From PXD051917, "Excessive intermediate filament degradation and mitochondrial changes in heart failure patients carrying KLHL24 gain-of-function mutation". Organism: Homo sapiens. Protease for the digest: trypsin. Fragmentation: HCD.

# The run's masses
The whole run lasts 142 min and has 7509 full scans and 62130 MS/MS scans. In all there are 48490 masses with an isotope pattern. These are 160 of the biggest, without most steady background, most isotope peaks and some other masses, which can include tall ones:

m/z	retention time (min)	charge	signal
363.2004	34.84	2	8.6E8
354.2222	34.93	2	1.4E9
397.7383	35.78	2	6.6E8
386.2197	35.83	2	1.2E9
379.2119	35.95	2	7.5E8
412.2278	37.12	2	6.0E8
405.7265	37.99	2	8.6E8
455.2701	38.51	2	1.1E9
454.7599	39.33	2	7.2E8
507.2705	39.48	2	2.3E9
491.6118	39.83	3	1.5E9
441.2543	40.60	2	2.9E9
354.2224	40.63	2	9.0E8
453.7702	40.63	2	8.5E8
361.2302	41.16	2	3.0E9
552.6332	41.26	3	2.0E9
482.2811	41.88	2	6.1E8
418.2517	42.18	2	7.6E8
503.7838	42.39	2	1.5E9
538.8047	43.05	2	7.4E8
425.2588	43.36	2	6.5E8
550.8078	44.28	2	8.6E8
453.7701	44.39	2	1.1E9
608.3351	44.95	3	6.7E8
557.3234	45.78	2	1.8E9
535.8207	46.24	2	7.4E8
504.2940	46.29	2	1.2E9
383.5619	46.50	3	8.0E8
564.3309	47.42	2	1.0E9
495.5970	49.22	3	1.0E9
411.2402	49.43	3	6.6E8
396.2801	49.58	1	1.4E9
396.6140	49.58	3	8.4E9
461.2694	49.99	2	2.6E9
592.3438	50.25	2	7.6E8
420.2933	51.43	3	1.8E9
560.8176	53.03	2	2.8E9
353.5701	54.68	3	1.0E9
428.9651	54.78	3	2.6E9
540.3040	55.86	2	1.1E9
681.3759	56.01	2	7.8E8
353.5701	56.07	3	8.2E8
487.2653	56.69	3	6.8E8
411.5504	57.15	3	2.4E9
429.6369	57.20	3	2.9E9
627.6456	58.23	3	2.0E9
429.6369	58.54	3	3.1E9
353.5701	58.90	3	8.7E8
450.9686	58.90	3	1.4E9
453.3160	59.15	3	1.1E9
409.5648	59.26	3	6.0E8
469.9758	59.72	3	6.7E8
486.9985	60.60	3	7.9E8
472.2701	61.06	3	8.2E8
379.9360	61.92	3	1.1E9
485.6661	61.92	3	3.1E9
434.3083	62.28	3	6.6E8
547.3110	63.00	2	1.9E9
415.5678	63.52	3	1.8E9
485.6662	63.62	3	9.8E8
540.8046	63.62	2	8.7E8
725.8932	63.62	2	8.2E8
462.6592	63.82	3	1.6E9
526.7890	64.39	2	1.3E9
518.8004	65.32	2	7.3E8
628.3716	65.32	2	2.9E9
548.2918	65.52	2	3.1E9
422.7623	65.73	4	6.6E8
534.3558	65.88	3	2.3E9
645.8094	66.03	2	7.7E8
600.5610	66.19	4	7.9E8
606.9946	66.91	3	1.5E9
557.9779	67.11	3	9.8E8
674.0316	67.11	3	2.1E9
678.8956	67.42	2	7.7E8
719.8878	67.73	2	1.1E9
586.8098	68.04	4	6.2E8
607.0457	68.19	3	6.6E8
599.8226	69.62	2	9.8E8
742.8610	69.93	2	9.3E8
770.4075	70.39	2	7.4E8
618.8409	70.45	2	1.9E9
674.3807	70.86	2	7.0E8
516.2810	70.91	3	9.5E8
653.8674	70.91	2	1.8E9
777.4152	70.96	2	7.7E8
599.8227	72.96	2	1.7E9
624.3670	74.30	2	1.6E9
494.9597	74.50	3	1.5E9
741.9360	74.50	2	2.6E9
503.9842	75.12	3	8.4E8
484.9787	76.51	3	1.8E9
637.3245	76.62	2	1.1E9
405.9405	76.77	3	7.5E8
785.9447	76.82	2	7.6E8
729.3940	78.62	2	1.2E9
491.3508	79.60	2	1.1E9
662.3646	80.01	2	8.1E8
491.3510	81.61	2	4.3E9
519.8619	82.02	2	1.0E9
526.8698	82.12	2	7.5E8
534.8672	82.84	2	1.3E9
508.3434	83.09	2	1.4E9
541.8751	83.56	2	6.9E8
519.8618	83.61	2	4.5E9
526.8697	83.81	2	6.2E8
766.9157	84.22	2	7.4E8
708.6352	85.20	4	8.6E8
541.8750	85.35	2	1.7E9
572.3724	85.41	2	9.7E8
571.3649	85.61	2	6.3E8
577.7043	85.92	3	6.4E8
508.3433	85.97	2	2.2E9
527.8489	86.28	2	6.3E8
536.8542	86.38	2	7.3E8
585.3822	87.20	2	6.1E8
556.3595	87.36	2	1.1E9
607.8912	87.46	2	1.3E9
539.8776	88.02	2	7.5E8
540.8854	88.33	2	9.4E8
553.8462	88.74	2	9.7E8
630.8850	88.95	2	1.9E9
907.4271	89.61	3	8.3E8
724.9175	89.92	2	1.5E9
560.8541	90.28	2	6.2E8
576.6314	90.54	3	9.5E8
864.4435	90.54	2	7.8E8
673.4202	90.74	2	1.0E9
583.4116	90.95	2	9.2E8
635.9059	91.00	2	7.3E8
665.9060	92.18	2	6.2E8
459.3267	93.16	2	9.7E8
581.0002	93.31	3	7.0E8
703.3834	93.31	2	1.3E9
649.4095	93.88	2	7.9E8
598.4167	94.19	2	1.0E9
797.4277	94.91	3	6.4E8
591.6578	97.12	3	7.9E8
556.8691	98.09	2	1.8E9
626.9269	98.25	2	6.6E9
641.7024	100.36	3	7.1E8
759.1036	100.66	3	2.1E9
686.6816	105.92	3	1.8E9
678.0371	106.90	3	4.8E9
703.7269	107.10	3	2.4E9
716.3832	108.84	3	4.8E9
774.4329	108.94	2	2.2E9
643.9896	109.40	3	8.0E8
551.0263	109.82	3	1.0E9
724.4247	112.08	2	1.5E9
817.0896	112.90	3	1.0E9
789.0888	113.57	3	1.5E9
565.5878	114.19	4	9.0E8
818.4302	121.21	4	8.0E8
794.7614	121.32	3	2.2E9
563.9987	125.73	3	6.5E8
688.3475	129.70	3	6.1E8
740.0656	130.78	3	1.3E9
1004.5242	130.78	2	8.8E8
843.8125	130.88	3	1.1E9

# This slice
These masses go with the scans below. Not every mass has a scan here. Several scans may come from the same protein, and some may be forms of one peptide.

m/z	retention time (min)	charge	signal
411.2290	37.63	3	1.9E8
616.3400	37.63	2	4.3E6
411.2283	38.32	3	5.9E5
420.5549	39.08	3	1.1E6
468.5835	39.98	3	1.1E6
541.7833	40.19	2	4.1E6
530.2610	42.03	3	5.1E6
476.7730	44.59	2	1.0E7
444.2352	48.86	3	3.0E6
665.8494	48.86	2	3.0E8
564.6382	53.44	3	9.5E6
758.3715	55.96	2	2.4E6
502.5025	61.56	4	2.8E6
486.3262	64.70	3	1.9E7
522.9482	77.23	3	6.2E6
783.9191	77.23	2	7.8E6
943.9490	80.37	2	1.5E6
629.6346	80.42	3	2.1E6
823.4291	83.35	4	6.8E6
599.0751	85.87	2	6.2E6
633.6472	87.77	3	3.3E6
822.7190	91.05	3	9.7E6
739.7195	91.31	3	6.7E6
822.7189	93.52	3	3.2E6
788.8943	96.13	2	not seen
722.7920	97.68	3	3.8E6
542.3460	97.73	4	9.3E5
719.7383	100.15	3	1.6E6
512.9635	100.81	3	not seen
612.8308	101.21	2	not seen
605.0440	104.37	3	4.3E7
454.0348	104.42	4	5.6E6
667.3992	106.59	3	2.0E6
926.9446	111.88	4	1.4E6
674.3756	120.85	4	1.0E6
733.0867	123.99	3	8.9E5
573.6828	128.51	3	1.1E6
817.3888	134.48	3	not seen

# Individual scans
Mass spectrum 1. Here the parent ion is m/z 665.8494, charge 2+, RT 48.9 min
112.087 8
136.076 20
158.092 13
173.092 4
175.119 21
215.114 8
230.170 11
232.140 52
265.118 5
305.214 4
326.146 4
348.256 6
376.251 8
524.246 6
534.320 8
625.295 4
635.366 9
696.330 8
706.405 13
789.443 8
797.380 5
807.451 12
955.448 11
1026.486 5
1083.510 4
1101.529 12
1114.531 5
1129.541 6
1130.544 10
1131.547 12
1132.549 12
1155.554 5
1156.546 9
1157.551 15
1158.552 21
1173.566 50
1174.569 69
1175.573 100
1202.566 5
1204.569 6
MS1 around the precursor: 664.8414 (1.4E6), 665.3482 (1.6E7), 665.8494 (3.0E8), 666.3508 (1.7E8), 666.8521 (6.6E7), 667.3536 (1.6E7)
What each peak is:
m/z 175.119: y(1)
m/z 232.140: y(2)
m/z 524.246: y(4)
m/z 625.295: y(5)
m/z 696.330: y(6)
m/z 797.380: y(7)
m/z 955.448: y(9)
m/z 376.251: b(1)
m/z 534.320: b(3)
m/z 635.366: b(4)
m/z 706.405: b(5)
m/z 807.451: b(6)
m/z 158.092: y(1)-NH3
m/z 215.114: y(2)-NH3
m/z 789.443: b(6)-H2O
m/z 348.256: a(1)
m/z 112.087: imm(R-NH3)
m/z 136.076: imm(Y)
m/z 305.214: cleaved tag
Best hit: (tmtpro)-AGTTATYEGR [0.99]

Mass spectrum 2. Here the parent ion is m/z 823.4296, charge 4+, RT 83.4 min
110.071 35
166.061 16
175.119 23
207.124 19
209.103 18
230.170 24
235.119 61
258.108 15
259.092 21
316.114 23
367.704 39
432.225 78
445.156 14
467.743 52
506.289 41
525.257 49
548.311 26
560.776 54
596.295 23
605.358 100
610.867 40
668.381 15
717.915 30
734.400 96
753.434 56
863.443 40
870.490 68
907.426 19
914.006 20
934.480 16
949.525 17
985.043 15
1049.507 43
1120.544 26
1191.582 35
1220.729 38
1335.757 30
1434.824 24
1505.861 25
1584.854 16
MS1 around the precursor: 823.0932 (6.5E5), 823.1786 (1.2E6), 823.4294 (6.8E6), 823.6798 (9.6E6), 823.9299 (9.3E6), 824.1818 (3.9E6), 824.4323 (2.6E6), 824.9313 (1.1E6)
What each peak is:
m/z 175.119: y(1)
m/z 1220.729: y(8)
m/z 610.867: y(8)++
m/z 1335.757: y(9)
m/z 668.381: y(9)++
m/z 1434.824: y(10)
m/z 717.915: y(10)++
m/z 1505.861: y(11)
m/z 753.434: y(11)++
m/z 548.311: y(12)+++
m/z 870.490: y(13)++
m/z 914.006: y(14)++
m/z 949.525: y(15)++
m/z 985.043: y(16)++
m/z 506.289: b(2)
m/z 605.358: b(3)
m/z 734.400: b(4)
m/z 863.443: b(5)
m/z 934.480: b(6)
m/z 1049.507: b(7)
m/z 1120.544: b(8)
m/z 1191.582: b(9)
m/z 207.124: PH-CO internal
m/z 209.103: HA internal
m/z 235.119: PH internal
m/z 258.108: ADA internal
m/z 259.092: EE internal
m/z 316.114: EAD internal
m/z 445.156: EEAD internal
m/z 110.071: imm(H)
Best hit: (tmtpro)-SNVEEADAAMAASPHAVDGNTVELK(tmtpro)R [0.99]

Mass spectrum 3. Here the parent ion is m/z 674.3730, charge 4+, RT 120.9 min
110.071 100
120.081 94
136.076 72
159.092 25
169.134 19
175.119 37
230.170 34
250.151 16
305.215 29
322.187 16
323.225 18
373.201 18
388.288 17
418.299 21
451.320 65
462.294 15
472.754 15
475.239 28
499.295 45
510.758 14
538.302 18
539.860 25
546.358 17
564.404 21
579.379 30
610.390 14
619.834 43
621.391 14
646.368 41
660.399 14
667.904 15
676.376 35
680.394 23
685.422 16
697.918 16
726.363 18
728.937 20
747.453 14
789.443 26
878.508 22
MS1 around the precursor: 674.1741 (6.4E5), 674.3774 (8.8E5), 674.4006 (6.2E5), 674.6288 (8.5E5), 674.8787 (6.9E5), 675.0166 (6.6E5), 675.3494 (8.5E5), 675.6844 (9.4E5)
What each peak is: no assignments
Best hit: no confident match

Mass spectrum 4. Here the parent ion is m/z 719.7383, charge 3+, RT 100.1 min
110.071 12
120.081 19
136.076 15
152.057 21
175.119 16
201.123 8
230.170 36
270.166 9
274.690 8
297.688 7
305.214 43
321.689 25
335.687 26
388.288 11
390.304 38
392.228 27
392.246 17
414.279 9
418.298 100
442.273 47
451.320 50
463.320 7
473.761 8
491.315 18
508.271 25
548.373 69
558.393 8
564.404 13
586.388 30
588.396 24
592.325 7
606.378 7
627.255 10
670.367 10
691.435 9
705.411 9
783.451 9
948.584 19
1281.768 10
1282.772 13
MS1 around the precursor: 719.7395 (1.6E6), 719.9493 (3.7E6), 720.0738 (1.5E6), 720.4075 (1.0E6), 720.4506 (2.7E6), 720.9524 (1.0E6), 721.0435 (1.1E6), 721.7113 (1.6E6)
What each peak is:
m/z 451.320: y(1)
m/z 548.373: y(2)
m/z 274.690: y(2)++
m/z 442.273: b(1)
m/z 270.166: b(2)++
m/z 670.367: b(3)
m/z 335.687: b(3)++
m/z 783.451: b(4)
m/z 392.228: b(4)++
m/z 473.761: b(5)++
m/z 508.271: b(6)-H2O++
m/z 414.279: a(1)
m/z 201.123: SL internal
m/z 110.071: imm(H)
m/z 120.081: imm(F)
m/z 136.076: imm(Y)
m/z 305.214: cleaved tag
Best hit: (tmtpro)-HPMLYSFQTSLPK(tmtpro) [0.99]

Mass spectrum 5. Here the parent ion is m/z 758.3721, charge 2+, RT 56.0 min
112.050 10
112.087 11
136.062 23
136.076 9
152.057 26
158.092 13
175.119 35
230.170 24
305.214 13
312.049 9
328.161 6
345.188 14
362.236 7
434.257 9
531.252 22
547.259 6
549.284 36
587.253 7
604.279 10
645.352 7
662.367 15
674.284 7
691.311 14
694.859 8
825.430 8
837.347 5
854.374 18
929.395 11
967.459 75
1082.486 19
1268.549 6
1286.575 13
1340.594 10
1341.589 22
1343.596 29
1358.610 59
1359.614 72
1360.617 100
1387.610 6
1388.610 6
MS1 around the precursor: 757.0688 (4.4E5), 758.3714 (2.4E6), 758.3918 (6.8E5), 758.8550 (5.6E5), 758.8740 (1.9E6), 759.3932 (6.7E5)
What each peak is:
m/z 175.119: y(1)
m/z 547.259: y(7)
m/z 604.279: y(8)
m/z 691.311: y(9)
m/z 854.374: y(10)
m/z 967.459: y(11)
m/z 1082.486: y(12)
m/z 434.257: b(1)
m/z 549.284: b(2)
m/z 662.367: b(3)
m/z 825.430: b(4)
m/z 158.092: y(1)-NH3
m/z 587.253: y(8)-NH3
m/z 674.284: y(9)-NH3
m/z 837.347: y(10)-NH3
m/z 112.087: imm(R-NH3)
m/z 136.076: imm(Y)
m/z 305.214: cleaved tag
Best hit: (tmtpro)-EDIYSGGGGGGSR [0.99]

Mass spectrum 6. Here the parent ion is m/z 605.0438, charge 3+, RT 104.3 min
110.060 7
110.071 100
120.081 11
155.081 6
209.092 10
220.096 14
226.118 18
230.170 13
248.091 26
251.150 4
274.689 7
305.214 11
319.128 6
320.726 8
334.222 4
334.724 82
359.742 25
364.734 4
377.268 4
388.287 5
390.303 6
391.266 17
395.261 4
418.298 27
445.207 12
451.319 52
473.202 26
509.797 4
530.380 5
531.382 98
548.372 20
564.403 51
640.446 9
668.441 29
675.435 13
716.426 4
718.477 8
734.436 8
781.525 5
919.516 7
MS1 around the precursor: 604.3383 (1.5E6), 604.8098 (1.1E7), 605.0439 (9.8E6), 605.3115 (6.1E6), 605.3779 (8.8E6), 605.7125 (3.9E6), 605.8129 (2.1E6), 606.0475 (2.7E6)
What each peak is:
m/z 451.319: y(1)
m/z 548.372: y(2)
m/z 274.689: y(2)++
m/z 734.436: y(4)
m/z 919.516: y(6)
m/z 418.298: b(1)
m/z 531.382: b(2)
m/z 668.441: b(3)
m/z 334.724: b(3)++
m/z 781.525: b(4)
m/z 391.266: b(4)++
m/z 716.426: y(4)-H2O
m/z 390.303: a(1)
m/z 640.446: a(3)
m/z 155.081: GP internal
m/z 251.150: LH internal
m/z 110.071: imm(H)
m/z 305.214: cleaved tag
Best hit: (tmtpro)-ILHLLGQEGPK(tmtpro) [0.99]

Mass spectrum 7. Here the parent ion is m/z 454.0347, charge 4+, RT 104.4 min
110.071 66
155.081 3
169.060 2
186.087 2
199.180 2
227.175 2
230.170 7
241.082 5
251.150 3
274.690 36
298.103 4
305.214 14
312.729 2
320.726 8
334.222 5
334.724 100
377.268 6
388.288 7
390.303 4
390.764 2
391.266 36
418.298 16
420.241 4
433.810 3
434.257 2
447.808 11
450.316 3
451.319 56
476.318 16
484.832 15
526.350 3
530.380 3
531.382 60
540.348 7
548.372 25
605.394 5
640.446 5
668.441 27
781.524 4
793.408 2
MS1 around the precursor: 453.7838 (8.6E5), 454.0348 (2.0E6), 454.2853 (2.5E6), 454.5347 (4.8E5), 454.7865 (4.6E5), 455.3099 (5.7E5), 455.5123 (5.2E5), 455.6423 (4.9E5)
Same neutral mass as scan 6, at another charge and at about the same time. Recurring here: that scan's b(2), b(3), b(3)++, b(4), b(4)++, y(1), y(2) and y(2)++.
What each peak is:
m/z 451.319: y(1)
m/z 548.372: y(2)
m/z 274.690: y(2)++
m/z 605.394: y(3)
m/z 418.298: b(1)
m/z 531.382: b(2)
m/z 668.441: b(3)
m/z 334.724: b(3)++
m/z 781.524: b(4)
m/z 391.266: b(4)++
m/z 447.808: b(5)++
m/z 476.318: b(6)++
m/z 540.348: b(7)++
m/z 390.303: a(1)
m/z 640.446: a(3)
m/z 155.081: GP internal
m/z 186.087: GQ internal
m/z 199.180: LL-CO internal
m/z 227.175: LL internal
m/z 251.150: LH internal
m/z 110.071: imm(H)
m/z 305.214: cleaved tag
Best hit: (tmtpro)-ILHLLGQEGPK(tmtpro) [0.99]

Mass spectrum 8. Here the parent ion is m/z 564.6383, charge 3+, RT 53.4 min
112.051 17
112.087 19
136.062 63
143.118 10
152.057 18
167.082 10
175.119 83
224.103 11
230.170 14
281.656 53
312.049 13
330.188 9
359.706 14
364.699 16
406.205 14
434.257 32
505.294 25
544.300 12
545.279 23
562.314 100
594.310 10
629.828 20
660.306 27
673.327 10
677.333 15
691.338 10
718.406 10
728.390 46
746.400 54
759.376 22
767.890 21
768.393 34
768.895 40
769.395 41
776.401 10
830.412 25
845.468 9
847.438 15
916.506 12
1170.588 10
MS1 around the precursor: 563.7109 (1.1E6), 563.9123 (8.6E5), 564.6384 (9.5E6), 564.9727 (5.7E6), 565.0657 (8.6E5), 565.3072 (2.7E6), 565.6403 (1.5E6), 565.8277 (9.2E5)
What each peak is:
m/z 175.119: y(1)
m/z 281.656: y(5)++
m/z 677.333: y(6)
m/z 776.401: y(7)
m/z 847.438: y(8)
m/z 594.310: y(12)++
m/z 629.828: y(13)++
m/z 434.257: b(1)
m/z 505.294: b(2)
m/z 562.314: b(3)
m/z 746.400: b(5)
m/z 845.468: b(6)
m/z 916.506: b(7)
m/z 545.279: y(5)-NH3
m/z 660.306: y(6)-NH3
m/z 759.376: y(7)-NH3
m/z 830.412: y(8)-NH3
m/z 1170.588: y(12)-NH3
m/z 544.300: b(3)-H2O
m/z 728.390: b(5)-H2O
m/z 718.406: a(5)
m/z 112.087: imm(R-NH3)
Best hit: (tmtpro)-EAGPSVAVDSSGRR [0.99]

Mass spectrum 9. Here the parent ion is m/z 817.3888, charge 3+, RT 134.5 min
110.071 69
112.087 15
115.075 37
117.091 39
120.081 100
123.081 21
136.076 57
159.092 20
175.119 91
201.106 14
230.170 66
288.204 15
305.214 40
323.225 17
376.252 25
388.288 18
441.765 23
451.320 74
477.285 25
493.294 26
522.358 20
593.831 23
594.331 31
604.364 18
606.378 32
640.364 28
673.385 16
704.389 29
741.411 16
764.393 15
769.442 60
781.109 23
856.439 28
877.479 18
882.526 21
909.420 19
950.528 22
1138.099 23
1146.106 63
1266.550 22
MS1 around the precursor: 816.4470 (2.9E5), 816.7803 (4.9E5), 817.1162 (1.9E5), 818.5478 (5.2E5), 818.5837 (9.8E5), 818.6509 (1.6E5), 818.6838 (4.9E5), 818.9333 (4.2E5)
What each peak is:
m/z 175.119: y(1)
m/z 909.420: y(7)
m/z 1266.550: y(11)
m/z 493.294: b(2)
m/z 640.364: b(3)
m/z 741.411: b(4)
m/z 856.439: b(5)
m/z 112.087: imm(R-NH3)
m/z 120.081: imm(F)
m/z 305.214: cleaved tag
Best hit: (tmtpro)-STFTDSQLGNADMEMTLER [0.90]

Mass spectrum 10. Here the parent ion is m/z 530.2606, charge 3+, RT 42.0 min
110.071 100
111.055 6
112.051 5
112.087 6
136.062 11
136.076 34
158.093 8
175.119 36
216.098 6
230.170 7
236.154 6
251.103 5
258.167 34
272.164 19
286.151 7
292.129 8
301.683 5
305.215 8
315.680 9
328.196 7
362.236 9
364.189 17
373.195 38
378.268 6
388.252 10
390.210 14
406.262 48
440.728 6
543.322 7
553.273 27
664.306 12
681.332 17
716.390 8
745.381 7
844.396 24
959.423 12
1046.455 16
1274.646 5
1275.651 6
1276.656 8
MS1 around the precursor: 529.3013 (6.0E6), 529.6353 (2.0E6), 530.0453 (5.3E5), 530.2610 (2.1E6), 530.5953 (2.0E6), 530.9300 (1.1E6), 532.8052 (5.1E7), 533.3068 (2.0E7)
What each peak is:
m/z 175.119: y(1)
m/z 390.210: y(3)
m/z 553.273: y(4)
m/z 681.332: y(5)
m/z 844.396: y(6)
m/z 959.423: y(7)
m/z 1046.455: y(8)
m/z 406.262: b(1)
m/z 543.322: b(2)
m/z 272.164: b(2)++
m/z 315.680: b(3)++
m/z 745.381: b(4)
m/z 373.195: b(4)++
m/z 158.093: y(1)-NH3
m/z 286.151: y(2)-NH3
m/z 664.306: y(5)-NH3
m/z 364.189: b(4)-H2O++
m/z 378.268: a(1)
m/z 216.098: SQ internal
m/z 251.103: YS internal
m/z 292.129: YQ internal
m/z 110.071: imm(H)
m/z 112.087: imm(R-NH3)
m/z 136.076: imm(Y)
m/z 305.215: cleaved tag
Best hit: (tmtpro)-THSDYQYSQR [0.99]

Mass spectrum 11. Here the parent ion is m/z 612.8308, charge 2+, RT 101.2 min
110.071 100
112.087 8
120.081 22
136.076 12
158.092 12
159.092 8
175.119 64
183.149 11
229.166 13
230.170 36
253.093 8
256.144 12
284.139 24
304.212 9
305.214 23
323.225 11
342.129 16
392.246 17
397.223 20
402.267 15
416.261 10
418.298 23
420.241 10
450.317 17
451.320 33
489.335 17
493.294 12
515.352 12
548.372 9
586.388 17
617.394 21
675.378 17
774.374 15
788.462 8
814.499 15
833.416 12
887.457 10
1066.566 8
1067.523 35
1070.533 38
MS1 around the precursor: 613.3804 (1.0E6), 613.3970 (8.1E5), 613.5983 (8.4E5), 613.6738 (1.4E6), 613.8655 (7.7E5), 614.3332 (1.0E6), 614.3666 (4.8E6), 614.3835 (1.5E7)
What each peak is:
m/z 175.119: y(1)
m/z 833.416: y(6)
m/z 392.246: b(1)
m/z 675.378: b(3)
m/z 788.462: b(4)
m/z 158.092: y(1)-NH3
m/z 112.087: imm(R-NH3)
m/z 159.092: imm(W)
m/z 305.214: cleaved tag
Best hit: (tmtpro)-SPWLMMR [0.95]

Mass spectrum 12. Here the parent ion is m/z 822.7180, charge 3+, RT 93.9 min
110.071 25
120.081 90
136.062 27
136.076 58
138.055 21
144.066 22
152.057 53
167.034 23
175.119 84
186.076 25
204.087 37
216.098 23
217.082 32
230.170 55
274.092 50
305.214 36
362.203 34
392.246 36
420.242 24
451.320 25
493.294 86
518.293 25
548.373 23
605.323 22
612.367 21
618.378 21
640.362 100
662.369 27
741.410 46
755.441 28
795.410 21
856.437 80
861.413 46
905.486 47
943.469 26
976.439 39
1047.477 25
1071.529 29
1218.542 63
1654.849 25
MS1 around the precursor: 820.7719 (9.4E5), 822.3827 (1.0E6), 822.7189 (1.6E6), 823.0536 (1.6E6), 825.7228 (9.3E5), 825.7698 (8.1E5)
Relative to scan 9, this peptide measures about 15.99 Da heavier. The peaks in common include scan 9's b(2), b(3), b(4), b(5) and y(1).
What each peak is:
m/z 175.119: y(1)
m/z 518.293: y(4)
m/z 392.246: b(1)
m/z 493.294: b(2)
m/z 640.362: b(3)
m/z 741.410: b(4)
m/z 856.437: b(5)
m/z 943.469: b(6)
m/z 1071.529: b(7)
m/z 861.413: y(7)-CH4SO
m/z 976.439: y(8)-CH4SO
m/z 1047.477: y(9)-CH4SO
m/z 1218.542: y(11)-CH4SO
m/z 612.367: a(3)
m/z 120.081: imm(F)
m/z 305.214: cleaved tag
Best hit: (tmtpro)-STFTDSQLGNADM(ox)EMTLER [0.65] or (tmtpro)-STFTDSQLGNADMEM(ox)TLER [0.35]
The peaks do not settle the modification site.

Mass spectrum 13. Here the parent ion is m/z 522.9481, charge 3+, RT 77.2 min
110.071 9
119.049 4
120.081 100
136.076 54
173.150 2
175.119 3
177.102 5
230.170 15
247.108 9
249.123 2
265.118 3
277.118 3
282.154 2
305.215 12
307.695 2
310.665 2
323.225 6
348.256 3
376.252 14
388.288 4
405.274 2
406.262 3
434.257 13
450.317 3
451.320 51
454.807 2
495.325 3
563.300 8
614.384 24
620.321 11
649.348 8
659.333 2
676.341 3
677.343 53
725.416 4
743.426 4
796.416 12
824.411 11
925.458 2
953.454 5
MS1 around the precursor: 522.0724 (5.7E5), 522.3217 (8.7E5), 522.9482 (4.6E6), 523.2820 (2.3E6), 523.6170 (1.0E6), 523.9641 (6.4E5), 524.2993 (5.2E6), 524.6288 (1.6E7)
What each peak is:
m/z 451.320: y(1)
m/z 614.384: y(2)
m/z 307.695: y(2)++
m/z 743.426: y(3)
m/z 434.257: b(1)
m/z 563.300: b(2)
m/z 620.321: b(3)
m/z 677.343: b(4)
m/z 824.411: b(5)
m/z 953.454: b(6)
m/z 725.416: y(3)-H2O
m/z 659.333: b(4)-H2O
m/z 406.262: a(1)
m/z 649.348: a(4)
m/z 796.416: a(5)
m/z 925.458: a(6)
m/z 249.123: FE-CO internal
m/z 277.118: FE internal
m/z 120.081: imm(F)
m/z 136.076: imm(Y)
m/z 305.215: cleaved tag
Best hit: (tmtpro)-EEGGFEYK(tmtpro) [0.99]

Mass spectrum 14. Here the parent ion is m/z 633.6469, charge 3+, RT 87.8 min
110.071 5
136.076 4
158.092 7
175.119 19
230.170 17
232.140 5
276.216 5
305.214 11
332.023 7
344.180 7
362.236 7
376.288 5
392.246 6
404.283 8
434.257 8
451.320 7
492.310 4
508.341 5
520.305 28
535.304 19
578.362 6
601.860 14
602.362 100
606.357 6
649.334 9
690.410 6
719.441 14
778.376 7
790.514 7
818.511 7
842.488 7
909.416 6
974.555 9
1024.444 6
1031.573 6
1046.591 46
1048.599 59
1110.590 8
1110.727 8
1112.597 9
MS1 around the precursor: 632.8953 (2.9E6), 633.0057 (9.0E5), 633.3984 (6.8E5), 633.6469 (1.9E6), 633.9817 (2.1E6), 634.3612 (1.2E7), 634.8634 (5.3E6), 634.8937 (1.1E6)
What each peak is:
m/z 175.119: y(1)
m/z 649.334: y(5)
m/z 778.376: y(6)
m/z 909.416: y(7)
m/z 1024.444: y(8)
m/z 392.246: b(1)
m/z 520.305: b(2)
m/z 690.410: b(4)
m/z 158.092: y(1)-NH3
m/z 492.310: a(2)
m/z 305.214: cleaved tag
Best hit: (tmtpro)-SQLGNADMEMTLER [0.99]

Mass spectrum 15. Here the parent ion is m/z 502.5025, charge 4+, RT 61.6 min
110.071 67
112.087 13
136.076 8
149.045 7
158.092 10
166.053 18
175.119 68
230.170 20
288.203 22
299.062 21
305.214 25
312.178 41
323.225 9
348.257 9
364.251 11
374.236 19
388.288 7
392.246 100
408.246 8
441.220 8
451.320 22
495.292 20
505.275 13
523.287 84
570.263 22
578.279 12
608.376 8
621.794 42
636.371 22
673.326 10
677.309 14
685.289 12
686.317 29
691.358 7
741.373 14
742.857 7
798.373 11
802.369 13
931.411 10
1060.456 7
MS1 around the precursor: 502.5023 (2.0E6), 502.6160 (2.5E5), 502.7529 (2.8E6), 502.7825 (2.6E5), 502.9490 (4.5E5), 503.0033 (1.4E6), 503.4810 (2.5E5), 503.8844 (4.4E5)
What each peak is:
m/z 175.119: y(1)
m/z 312.178: y(2)
m/z 441.220: y(3)
m/z 570.263: y(4)
m/z 685.289: y(5)
m/z 798.373: y(6)
m/z 578.279: y(9)++
m/z 621.794: y(10)++
m/z 686.317: y(11)++
m/z 742.857: y(12)++
m/z 392.246: b(1)
m/z 523.287: b(2)
m/z 636.371: b(3)
m/z 158.092: y(1)-NH3
m/z 677.309: y(11)-H2O++
m/z 505.275: b(2)-H2O
m/z 364.251: a(1)
m/z 495.292: a(2)
m/z 608.376: a(3)
m/z 110.071: imm(H)
m/z 112.087: imm(R-NH3)
m/z 305.214: cleaved tag
Best hit: (tmtpro)-SMLESSNRLDEEHR [0.99]

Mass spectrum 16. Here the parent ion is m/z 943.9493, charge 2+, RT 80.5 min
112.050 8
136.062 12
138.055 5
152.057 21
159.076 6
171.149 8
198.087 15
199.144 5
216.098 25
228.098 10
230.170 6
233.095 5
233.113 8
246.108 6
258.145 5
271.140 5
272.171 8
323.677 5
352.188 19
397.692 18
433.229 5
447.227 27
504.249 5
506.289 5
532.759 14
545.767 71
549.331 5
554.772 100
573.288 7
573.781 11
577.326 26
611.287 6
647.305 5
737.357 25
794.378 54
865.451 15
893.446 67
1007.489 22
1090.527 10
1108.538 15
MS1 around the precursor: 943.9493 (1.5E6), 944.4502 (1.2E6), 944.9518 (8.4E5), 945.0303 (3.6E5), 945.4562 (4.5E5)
What each peak is:
m/z 233.113: y(2)
m/z 506.289: b(3)
m/z 577.326: b(4)
m/z 737.357: b(5)
m/z 794.378: b(6)
m/z 893.446: b(7)
m/z 1007.489: b(8)
m/z 1108.538: b(9)
m/z 1090.527: b(9)-H2O
m/z 549.331: a(4)
m/z 865.451: a(7)
m/z 198.087: SGA-H2O internal
m/z 216.098: SGA internal
m/z 228.098: ASS-H2O internal
m/z 246.108: ASS internal
m/z 258.145: SAV internal
m/z 271.140: GVN internal
Best hit: (tmtpro)-GSGAC(cam)GVNTMASSAVVD [0.99]

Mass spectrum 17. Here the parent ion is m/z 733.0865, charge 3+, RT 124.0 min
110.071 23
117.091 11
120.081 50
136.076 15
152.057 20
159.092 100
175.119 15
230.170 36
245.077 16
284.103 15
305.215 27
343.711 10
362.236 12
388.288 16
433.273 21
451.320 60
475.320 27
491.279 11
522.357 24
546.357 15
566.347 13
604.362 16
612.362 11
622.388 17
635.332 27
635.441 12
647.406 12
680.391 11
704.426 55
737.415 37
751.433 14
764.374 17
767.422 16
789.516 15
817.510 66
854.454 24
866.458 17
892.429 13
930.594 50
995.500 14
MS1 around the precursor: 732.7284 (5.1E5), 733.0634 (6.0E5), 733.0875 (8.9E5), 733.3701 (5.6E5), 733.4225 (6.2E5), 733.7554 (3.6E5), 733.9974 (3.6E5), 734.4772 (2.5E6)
What each peak is:
m/z 451.320: y(1)
m/z 566.347: y(2)
m/z 680.391: y(3)
m/z 767.422: y(4)
m/z 854.454: y(5)
m/z 433.273: b(1)
m/z 546.357: b(2)
m/z 647.406: b(3)
m/z 704.426: b(4)
m/z 817.510: b(5)
m/z 930.594: b(6)
m/z 789.516: a(5)
m/z 159.092: imm(W)
m/z 305.215: cleaved tag
Best hit: (tmtpro)-QITGLLWNLSSNDK(tmtpro) [0.99]

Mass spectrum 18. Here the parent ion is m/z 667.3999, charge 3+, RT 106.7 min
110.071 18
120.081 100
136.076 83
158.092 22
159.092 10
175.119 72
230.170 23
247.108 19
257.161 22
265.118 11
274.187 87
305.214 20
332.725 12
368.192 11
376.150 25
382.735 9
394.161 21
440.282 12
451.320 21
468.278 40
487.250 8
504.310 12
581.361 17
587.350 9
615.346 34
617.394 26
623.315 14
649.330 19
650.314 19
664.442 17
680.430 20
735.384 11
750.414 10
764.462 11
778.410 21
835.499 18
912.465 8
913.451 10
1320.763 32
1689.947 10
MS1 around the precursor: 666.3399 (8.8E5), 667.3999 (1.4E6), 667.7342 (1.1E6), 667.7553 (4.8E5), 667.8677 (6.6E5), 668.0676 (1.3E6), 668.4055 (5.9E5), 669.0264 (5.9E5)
What each peak is:
m/z 175.119: y(1)
m/z 664.442: y(3)
m/z 332.725: y(3)++
m/z 1320.763: y(9)
m/z 468.278: b(1)
m/z 581.361: b(2)
m/z 680.430: b(3)
m/z 158.092: y(1)-NH3
m/z 440.282: a(1)
m/z 136.076: imm(Y)
m/z 305.214: cleaved tag
Best hit: (tmtpro)-YIVPMLTVDGK(tmtpro)R [0.90]

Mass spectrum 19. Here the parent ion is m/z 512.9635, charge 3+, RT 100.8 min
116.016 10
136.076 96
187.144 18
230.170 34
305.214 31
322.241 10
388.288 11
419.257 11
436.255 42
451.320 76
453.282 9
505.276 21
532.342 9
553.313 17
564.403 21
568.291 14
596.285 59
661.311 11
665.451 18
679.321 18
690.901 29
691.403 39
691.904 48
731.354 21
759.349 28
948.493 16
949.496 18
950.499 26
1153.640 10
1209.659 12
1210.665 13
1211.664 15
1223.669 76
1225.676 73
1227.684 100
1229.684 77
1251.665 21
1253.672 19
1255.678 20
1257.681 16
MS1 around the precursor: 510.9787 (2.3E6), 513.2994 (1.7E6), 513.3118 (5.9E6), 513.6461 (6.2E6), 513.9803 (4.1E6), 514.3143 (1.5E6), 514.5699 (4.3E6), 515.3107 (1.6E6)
What each peak is:
m/z 451.320: y(1)
m/z 564.403: y(2)
m/z 665.451: y(3)
m/z 436.255: b(1)
m/z 596.285: b(2)
m/z 759.349: b(3)
m/z 568.291: a(2)
m/z 731.354: a(3)
m/z 136.076: imm(Y)
m/z 305.214: cleaved tag
Best hit: (tmtpro)-MC(cam)YLTIK(tmtpro) [0.99]

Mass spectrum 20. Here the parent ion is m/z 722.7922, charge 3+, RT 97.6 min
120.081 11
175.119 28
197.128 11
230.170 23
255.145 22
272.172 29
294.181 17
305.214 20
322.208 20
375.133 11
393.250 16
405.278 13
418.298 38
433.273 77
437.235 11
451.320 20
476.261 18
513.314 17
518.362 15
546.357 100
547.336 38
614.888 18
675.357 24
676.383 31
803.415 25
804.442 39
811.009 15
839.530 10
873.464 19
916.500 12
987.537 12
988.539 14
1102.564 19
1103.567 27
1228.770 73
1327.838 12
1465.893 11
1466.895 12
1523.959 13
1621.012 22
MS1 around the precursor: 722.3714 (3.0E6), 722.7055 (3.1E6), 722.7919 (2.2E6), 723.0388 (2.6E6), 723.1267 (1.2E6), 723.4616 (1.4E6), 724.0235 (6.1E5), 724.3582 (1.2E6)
What each peak is:
m/z 175.119: y(1)
m/z 513.314: y(5)
m/z 1228.770: y(9)
m/z 614.888: y(9)++
m/z 1327.838: y(10)
m/z 1523.959: y(12)
m/z 1621.012: y(13)
m/z 811.009: y(13)++
m/z 433.273: b(1)
m/z 546.357: b(2)
m/z 839.530: b(5)
m/z 405.278: a(1)
m/z 518.362: a(2)
m/z 197.128: PV internal
m/z 294.181: PPV internal
m/z 393.250: PPVV internal
m/z 305.214: cleaved tag
Best hit: (tmtpro)-QLPPVVPVSK(tmtpro)PGALR [0.99]
Likely also present: (tmtpro)-LEEQC(cam)VDALQAQGFPR [z=3] - y(2) 272.172, y(4) 476.261, y(6) 675.357, b(3) 676.383, y(7) 803.415, b(4) 804.442, y(8) 916.500, y(9) 987.537, y(10) 1102.564

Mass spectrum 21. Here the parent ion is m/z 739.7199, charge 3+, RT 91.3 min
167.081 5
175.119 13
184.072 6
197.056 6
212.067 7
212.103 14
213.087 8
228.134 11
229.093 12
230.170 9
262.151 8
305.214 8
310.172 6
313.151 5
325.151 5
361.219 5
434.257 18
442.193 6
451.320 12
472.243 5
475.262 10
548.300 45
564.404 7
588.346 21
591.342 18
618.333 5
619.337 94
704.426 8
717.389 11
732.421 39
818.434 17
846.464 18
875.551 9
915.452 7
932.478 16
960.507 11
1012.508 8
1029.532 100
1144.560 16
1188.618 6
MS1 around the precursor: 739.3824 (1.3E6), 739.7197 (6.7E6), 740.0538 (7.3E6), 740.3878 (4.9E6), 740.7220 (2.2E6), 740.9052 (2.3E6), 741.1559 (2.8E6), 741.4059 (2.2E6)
What each peak is:
m/z 175.119: y(1)
m/z 262.151: y(2)
m/z 361.219: y(3)
m/z 475.262: y(4)
m/z 588.346: y(5)
m/z 717.389: y(6)
m/z 818.434: y(7)
m/z 932.478: y(8)
m/z 1029.532: y(9)
m/z 1144.560: y(10)
m/z 434.257: b(1)
m/z 548.300: b(2)
m/z 619.337: b(3)
m/z 732.421: b(4)
m/z 846.464: b(5)
m/z 960.507: b(6)
m/z 1188.618: b(8)
m/z 915.452: y(8)-NH3
m/z 1012.508: y(9)-NH3
m/z 591.342: a(3)
m/z 704.426: a(4)
m/z 212.103: PN internal
m/z 213.087: DP internal
m/z 228.134: LN internal
m/z 229.093: NN internal
m/z 313.151: PNT internal
m/z 442.193: PNTE internal
m/z 305.214: cleaved tag
Best hit: (tmtpro)-ENALNNLDPNTELNVSR [0.99]

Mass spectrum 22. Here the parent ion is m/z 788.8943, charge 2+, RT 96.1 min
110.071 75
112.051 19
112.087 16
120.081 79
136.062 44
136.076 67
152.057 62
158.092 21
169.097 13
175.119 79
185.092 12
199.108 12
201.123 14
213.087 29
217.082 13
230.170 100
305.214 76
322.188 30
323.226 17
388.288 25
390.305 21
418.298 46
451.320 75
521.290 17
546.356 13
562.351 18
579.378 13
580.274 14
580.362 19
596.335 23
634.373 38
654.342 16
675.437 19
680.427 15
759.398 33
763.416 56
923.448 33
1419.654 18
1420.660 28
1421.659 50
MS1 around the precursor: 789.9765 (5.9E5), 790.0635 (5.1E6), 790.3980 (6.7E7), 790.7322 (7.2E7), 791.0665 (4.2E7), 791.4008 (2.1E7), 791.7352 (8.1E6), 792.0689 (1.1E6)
What each peak is:
m/z 175.119: y(1)
m/z 322.188: y(2)
m/z 580.274: y(4)
m/z 923.448: y(7)
m/z 654.342: b(3)
m/z 158.092: y(1)-NH3
m/z 112.087: imm(R-NH3)
m/z 120.081: imm(F)
m/z 305.214: cleaved tag
Best hit: (tmtpro)-FSDLTEEEFR [0.90]

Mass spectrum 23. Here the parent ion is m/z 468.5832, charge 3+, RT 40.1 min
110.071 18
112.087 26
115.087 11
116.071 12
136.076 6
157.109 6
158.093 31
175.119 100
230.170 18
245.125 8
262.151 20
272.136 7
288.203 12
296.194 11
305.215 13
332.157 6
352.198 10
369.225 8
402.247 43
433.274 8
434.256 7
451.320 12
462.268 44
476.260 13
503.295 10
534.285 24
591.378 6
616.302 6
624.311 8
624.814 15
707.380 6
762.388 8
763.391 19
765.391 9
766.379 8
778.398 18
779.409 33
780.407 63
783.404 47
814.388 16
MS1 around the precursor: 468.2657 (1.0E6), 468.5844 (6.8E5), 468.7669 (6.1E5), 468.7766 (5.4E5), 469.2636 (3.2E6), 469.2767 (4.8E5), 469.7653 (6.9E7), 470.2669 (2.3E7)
What each peak is:
m/z 175.119: y(1)
m/z 369.225: y(3)
m/z 814.388: y(7)
m/z 272.136: y(7)+++
m/z 434.256: b(1)
m/z 157.109: y(1)-H2O
m/z 158.093: y(1)-NH3
m/z 352.198: y(3)-NH3
m/z 112.087: imm(R-NH3)
m/z 305.215: cleaved tag
Best hit: (tmtpro)-ERPSTC(cam)PPR [0.98]

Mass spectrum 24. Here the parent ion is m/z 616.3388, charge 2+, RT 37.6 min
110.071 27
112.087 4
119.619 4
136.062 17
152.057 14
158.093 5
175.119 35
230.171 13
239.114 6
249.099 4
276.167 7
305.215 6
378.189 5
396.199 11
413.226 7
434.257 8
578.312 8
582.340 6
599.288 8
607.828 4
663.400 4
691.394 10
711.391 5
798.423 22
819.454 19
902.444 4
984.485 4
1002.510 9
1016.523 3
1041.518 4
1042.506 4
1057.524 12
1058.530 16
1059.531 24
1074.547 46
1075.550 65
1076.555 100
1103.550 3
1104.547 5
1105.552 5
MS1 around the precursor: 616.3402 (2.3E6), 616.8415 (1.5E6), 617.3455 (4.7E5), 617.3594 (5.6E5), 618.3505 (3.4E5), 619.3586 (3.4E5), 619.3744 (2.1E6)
What each peak is:
m/z 175.119: y(1)
m/z 276.167: y(2)
m/z 413.226: y(3)
m/z 711.391: y(6)
m/z 798.423: y(7)
m/z 434.257: b(1)
m/z 578.312: b(3)
m/z 691.394: b(4)
m/z 819.454: b(5)
m/z 158.093: y(1)-NH3
m/z 396.199: y(3)-NH3
m/z 663.400: a(4)
m/z 607.828: precursor-NH3++
m/z 110.071: imm(H)
m/z 112.087: imm(R-NH3)
m/z 305.215: cleaved tag
Best hit: (tmtpro)-ESGLQHTR [0.99]

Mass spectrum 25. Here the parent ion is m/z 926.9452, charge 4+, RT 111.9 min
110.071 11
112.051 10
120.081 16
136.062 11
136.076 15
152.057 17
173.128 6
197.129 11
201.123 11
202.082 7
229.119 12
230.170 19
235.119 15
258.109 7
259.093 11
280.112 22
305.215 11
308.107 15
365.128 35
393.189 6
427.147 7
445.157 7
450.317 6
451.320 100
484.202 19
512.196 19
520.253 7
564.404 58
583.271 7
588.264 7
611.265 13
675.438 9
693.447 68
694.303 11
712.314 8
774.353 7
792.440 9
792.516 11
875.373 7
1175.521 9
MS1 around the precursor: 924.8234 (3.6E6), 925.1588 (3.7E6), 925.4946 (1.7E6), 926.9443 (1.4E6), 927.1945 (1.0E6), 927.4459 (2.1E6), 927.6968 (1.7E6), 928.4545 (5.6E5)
What each peak is:
m/z 451.320: y(1)
m/z 564.404: y(2)
m/z 693.447: y(3)
m/z 792.516: y(4)
m/z 792.440: y(12)++
m/z 308.107: b(2)
m/z 365.128: b(3)
m/z 512.196: b(4)
m/z 611.265: b(5)
m/z 712.314: b(6)
m/z 875.373: b(7)
m/z 1175.521: b(10)
m/z 675.438: y(3)-H2O
m/z 694.303: b(6)-H2O
m/z 280.112: a(2)
m/z 484.202: a(4)
m/z 583.271: a(5)
m/z 173.128: VT-CO internal
m/z 201.123: VT internal
m/z 202.082: SN internal
m/z 229.119: VE internal
m/z 235.119: PH internal
m/z 258.109: ADA internal
m/z 259.093: EE internal
m/z 393.189: ASPH internal
m/z 445.157: EEAD internal
m/z 520.253: PHAVD internal
m/z 110.071: imm(H)
m/z 120.081: imm(F)
m/z 136.076: imm(Y)
m/z 305.215: cleaved tag
Best hit: C(cam)FGFVTYSNVEEADAAMAASPHAVDGNTVELK(tmtpro) [0.90]

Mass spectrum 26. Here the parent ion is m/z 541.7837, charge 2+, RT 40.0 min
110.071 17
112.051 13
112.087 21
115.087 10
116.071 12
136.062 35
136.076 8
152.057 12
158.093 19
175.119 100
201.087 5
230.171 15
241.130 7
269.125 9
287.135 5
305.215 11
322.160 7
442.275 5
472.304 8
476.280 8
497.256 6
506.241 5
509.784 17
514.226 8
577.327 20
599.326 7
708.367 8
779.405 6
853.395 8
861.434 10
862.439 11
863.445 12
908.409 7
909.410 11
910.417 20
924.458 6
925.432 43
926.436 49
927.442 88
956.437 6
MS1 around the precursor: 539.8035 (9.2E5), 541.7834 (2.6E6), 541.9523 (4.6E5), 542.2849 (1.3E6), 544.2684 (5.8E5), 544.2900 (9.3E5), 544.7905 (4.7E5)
What each peak is:
m/z 175.119: y(1)
m/z 506.241: y(4)
m/z 476.280: b(2)
m/z 577.327: b(3)
m/z 708.367: b(4)
m/z 779.405: b(5)
m/z 158.093: y(1)-NH3
m/z 287.135: y(2)-NH3
m/z 112.087: imm(R-NH3)
m/z 305.215: cleaved tag
Best hit: (tmtpro)-GNTMAER [0.99]

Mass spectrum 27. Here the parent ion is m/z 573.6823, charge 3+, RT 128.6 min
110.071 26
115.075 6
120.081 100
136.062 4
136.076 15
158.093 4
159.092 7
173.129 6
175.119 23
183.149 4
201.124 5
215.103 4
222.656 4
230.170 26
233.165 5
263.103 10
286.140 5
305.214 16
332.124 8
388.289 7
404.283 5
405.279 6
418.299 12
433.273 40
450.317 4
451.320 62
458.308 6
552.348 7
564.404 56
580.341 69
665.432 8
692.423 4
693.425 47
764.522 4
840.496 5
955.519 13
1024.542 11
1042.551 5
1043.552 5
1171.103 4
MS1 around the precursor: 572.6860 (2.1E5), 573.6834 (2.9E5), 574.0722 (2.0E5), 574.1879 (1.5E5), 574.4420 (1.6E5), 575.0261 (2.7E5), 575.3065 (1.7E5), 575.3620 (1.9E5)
What each peak is:
m/z 451.320: y(1)
m/z 564.404: y(2)
m/z 764.522: y(4)
m/z 433.273: b(1)
m/z 580.341: b(2)
m/z 693.425: b(3)
m/z 840.496: b(4)
m/z 955.519: b(5)
m/z 1042.551: b(6)
m/z 1024.542: b(6)-H2O
m/z 405.279: a(1)
m/z 552.348: a(2)
m/z 665.432: a(3)
m/z 173.129: SI-CO internal
m/z 201.124: SI internal
m/z 263.103: FD internal
m/z 120.081: imm(F)
m/z 305.214: cleaved tag
m/z 1043.552: b(6) iso1
Best hit: (tmtpro)-QFLFDSILK(tmtpro) [0.99]

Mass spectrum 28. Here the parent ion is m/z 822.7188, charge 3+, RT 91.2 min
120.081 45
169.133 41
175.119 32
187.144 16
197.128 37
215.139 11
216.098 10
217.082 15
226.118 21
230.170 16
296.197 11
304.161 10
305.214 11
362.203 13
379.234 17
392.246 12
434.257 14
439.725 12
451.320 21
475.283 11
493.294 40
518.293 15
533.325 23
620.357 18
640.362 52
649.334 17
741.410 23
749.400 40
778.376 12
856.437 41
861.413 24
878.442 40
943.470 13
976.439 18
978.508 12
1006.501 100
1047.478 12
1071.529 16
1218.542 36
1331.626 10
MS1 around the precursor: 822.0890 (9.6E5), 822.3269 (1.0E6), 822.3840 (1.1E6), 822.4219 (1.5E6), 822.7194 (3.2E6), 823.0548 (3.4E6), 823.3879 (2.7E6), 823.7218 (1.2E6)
Compared with scan 9, the neutral mass is about 15.99 Da heavier. Recurring here: that scan's b(2), b(3), b(4), b(5) and y(1).
What each peak is:
m/z 175.119: y(1)
m/z 304.161: y(2)
m/z 518.293: y(4)
m/z 649.334: y(5)
m/z 778.376: y(6)
m/z 392.246: b(1)
m/z 493.294: b(2)
m/z 640.362: b(3)
m/z 741.410: b(4)
m/z 856.437: b(5)
m/z 943.470: b(6)
m/z 1071.529: b(7)
m/z 861.413: y(7)-CH4SO
m/z 976.439: y(8)-CH4SO
m/z 1047.478: y(9)-CH4SO
m/z 1218.542: y(11)-CH4SO
m/z 1331.626: y(12)-CH4SO
m/z 475.283: b(2)-H2O
m/z 120.081: imm(F)
m/z 305.214: cleaved tag
Best hit: (tmtpro)-STFTDSQLGNADM(ox)EMTLER [0.99]

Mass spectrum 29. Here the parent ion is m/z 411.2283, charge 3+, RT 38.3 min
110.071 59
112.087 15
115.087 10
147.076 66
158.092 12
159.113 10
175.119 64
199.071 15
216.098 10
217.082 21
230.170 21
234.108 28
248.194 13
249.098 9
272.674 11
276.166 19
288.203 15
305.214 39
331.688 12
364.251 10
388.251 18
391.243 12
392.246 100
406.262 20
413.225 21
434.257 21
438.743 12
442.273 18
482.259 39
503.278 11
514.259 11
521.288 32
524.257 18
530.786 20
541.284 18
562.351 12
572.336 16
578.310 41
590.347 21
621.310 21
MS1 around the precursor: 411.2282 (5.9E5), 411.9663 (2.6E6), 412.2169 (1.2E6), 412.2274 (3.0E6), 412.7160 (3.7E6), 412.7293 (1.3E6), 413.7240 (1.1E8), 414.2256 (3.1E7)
The same neutral mass as scan 24, at another charge. Recurring here: scan 24's b(1), b(3), y(1), y(2) and y(3).
What each peak is:
m/z 175.119: y(1)
m/z 276.166: y(2)
m/z 413.225: y(3)
m/z 541.284: y(4)
m/z 434.257: b(1)
m/z 521.288: b(2)
m/z 578.310: b(3)
m/z 158.092: y(1)-NH3
m/z 524.257: y(4)-NH3
m/z 503.278: b(2)-H2O
m/z 406.262: a(1)
m/z 110.071: imm(H)
m/z 112.087: imm(R-NH3)
m/z 305.214: cleaved tag
Best hit: (tmtpro)-ESGLQHTR [0.99]

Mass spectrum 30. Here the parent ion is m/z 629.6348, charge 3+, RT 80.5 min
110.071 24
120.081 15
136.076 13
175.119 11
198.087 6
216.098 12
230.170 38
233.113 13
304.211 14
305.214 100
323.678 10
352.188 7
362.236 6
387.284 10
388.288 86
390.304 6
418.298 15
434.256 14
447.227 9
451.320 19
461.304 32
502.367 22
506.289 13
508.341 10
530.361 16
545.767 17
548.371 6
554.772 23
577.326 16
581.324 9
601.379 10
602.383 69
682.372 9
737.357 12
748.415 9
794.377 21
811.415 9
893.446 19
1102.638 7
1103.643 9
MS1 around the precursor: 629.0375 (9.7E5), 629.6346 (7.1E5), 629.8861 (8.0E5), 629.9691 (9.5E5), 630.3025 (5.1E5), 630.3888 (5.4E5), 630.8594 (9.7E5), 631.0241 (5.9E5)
The same neutral mass as scan 16, at another charge and at about the same time. Recurring here: that scan's b(3), b(4), b(5), b(6), b(7) and y(2).
What each peak is:
m/z 233.113: y(2)
m/z 362.236: b(1)
m/z 506.289: b(3)
m/z 577.326: b(4)
m/z 737.357: b(5)
m/z 794.377: b(6)
m/z 893.446: b(7)
m/z 305.214: cleaved tag
Best hit: (tmtpro)-GSGAC(cam)GVNTMASSAVVD [0.90]

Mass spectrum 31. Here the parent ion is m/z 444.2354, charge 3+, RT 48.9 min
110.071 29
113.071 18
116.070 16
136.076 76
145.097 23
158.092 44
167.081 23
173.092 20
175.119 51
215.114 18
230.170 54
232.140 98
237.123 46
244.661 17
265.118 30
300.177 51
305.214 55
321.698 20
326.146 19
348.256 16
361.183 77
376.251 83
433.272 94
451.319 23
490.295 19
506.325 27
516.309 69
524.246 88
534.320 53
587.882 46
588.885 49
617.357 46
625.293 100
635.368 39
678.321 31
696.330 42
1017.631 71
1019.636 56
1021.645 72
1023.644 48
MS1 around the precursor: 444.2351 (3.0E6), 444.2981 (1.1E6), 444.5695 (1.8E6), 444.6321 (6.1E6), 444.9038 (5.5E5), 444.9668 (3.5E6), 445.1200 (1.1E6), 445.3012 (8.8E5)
The same neutral mass as scan 1, in a different charge state and at about the same time. The peaks in common include scan 1's b(1), b(3), b(4), y(1), y(2), y(4), y(5) and y(6).
What each peak is:
m/z 175.119: y(1)
m/z 232.140: y(2)
m/z 361.183: y(3)
m/z 524.246: y(4)
m/z 625.293: y(5)
m/z 696.330: y(6)
m/z 376.251: b(1)
m/z 433.272: b(2)
m/z 534.320: b(3)
m/z 635.368: b(4)
m/z 158.092: y(1)-NH3
m/z 215.114: y(2)-NH3
m/z 678.321: y(6)-H2O
m/z 516.309: b(3)-H2O
m/z 617.357: b(4)-H2O
m/z 348.256: a(1)
m/z 506.325: a(3)
m/z 145.097: TA-CO internal
m/z 173.092: TA internal
m/z 237.123: TY-CO internal
m/z 265.118: TY internal
m/z 136.076: imm(Y)
m/z 305.214: cleaved tag
Best hit: (tmtpro)-AGTTATYEGR [0.99]

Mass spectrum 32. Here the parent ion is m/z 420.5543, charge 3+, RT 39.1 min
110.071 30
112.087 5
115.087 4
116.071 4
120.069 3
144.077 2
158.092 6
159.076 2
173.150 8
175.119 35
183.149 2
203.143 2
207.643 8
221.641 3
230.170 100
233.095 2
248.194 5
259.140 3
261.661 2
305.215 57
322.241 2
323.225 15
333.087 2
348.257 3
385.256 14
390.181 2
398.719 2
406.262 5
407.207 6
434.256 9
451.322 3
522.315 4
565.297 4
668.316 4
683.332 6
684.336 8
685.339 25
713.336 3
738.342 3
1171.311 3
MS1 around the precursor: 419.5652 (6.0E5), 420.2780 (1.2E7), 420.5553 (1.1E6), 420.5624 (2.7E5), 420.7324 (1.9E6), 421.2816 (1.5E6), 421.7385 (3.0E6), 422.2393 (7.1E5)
What each peak is:
m/z 175.119: y(1)
m/z 385.256: y(3)
m/z 522.315: y(4)
m/z 261.661: y(4)++
m/z 406.262: b(1)
m/z 738.342: b(4)
m/z 158.092: y(1)-NH3
m/z 333.087: C(cam)GD internal
m/z 110.071: imm(H)
m/z 112.087: imm(R-NH3)
m/z 305.215: cleaved tag
Best hit: (tmtpro)-TC(cam)GDHPIR [0.98]

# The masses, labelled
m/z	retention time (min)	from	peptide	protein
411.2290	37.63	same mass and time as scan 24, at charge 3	(tmtpro)-ESGLQHTR	PKP2
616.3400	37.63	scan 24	(tmtpro)-ESGLQHTR	PKP2
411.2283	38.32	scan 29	(tmtpro)-ESGLQHTR	PKP2
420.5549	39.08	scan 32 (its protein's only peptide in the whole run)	(tmtpro)-TC(cam)GDHPIR	DET1 (rests on one peptide)
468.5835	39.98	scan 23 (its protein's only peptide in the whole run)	(tmtpro)-ERPSTC(cam)PPR	RECQL5 (rests on one peptide)
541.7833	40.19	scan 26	(tmtpro)-GNTMAER	DTNA (or a close relative)
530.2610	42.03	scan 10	(tmtpro)-THSDYQYSQR	PKP2
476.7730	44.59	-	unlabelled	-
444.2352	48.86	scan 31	(tmtpro)-AGTTATYEGR	PKP2
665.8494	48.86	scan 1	(tmtpro)-AGTTATYEGR	PKP2
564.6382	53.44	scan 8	(tmtpro)-EAGPSVAVDSSGRR	PKP2
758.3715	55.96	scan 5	(tmtpro)-EDIYSGGGGGGSR	HNRNPA0
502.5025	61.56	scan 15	(tmtpro)-SMLESSNRLDEEHR	DTNA (or a close relative)
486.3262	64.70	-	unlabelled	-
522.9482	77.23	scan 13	(tmtpro)-EEGGFEYK(tmtpro)	COPG1
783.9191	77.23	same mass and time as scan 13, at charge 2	(tmtpro)-EEGGFEYK(tmtpro)	COPG1
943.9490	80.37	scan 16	(tmtpro)-GSGAC(cam)GVNTMASSAVVD	CTSF
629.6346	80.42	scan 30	(tmtpro)-GSGAC(cam)GVNTMASSAVVD	CTSF
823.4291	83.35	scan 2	(tmtpro)-SNVEEADAAMAASPHAVDGNTVELK(tmtpro)R	HNRNPA0
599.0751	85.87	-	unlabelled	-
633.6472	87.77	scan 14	(tmtpro)-SQLGNADMEMTLER	PKP2
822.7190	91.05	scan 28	(tmtpro)-STFTDSQLGNADM(ox)EMTLER	PKP2
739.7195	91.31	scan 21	(tmtpro)-ENALNNLDPNTELNVSR	DTNA (or a close relative)
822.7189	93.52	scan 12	(tmtpro)-STFTDSQLGNADM(ox)EMTLER (site uncertain)	PKP2
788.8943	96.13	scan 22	(tmtpro)-FSDLTEEEFR	CTSF
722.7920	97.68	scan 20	(tmtpro)-QLPPVVPVSK(tmtpro)PGALR	TCAP
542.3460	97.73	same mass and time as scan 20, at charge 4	(tmtpro)-QLPPVVPVSK(tmtpro)PGALR	TCAP
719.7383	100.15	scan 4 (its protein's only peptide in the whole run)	(tmtpro)-HPMLYSFQTSLPK(tmtpro)	CPT1B (rests on one peptide)
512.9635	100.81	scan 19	(tmtpro)-MC(cam)YLTIK(tmtpro)	COPG1 (or a close relative)
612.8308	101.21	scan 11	(tmtpro)-SPWLMMR	TCAP
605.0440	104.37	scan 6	(tmtpro)-ILHLLGQEGPK(tmtpro)	COPG1
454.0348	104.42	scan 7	(tmtpro)-ILHLLGQEGPK(tmtpro)	COPG1
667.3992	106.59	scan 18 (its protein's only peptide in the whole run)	(tmtpro)-YIVPMLTVDGK(tmtpro)R	AKR1A1 (rests on one peptide)
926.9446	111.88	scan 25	C(cam)FGFVTYSNVEEADAAMAASPHAVDGNTVELK(tmtpro)	HNRNPA0
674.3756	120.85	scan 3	unlabelled	-
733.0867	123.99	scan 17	(tmtpro)-QITGLLWNLSSNDK(tmtpro)	a variant or close relative of PKP2
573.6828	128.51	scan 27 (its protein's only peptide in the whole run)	(tmtpro)-QFLFDSILK(tmtpro)	TEFM (rests on one peptide)
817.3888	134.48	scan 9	(tmtpro)-STFTDSQLGNADMEMTLER	PKP2

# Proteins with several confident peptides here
- Scans 1, 8, 9, 10, 12, 14, 17, 24, 28, 29 and 31: 7 peptides of Plakophilin-2 (PKP2, Q99959) or of its close relatives.
- Scans 2, 5 and 25: 3 peptides of Heterogeneous nuclear ribonucleoprotein A0 (HNRNPA0, Q13151). These scans cover residues 49-81 and 177-189 of its 305 residues.
- Scans 6, 7, 13 and 19: 3 peptides of Coatomer subunit gamma-1 (COPG1, Q9Y678). These scans cover residues 87-93, 407-414 and 455-465 of its 874 residues. 1 of the peptides could also come from a close relative.
- Scans 11 and 20: 2 peptides of Telethonin (TCAP, O15273). These scans cover residues 64-70 and 139-153 of its 167 residues.
- Scans 15, 21 and 26: 3 peptides of Isoform 2 of Dystrobrevin alpha (DTNA, Q9Y4J8-2). These scans cover residues 9-15, 64-80 and 365-378 of its 686 residues. Each could also come from a close relative.
- Scans 16, 22 and 30: 2 peptides of Cathepsin F (CTSF, Q9UBX1). These scans cover residues 236-245 and 468-484 of its 484 residues.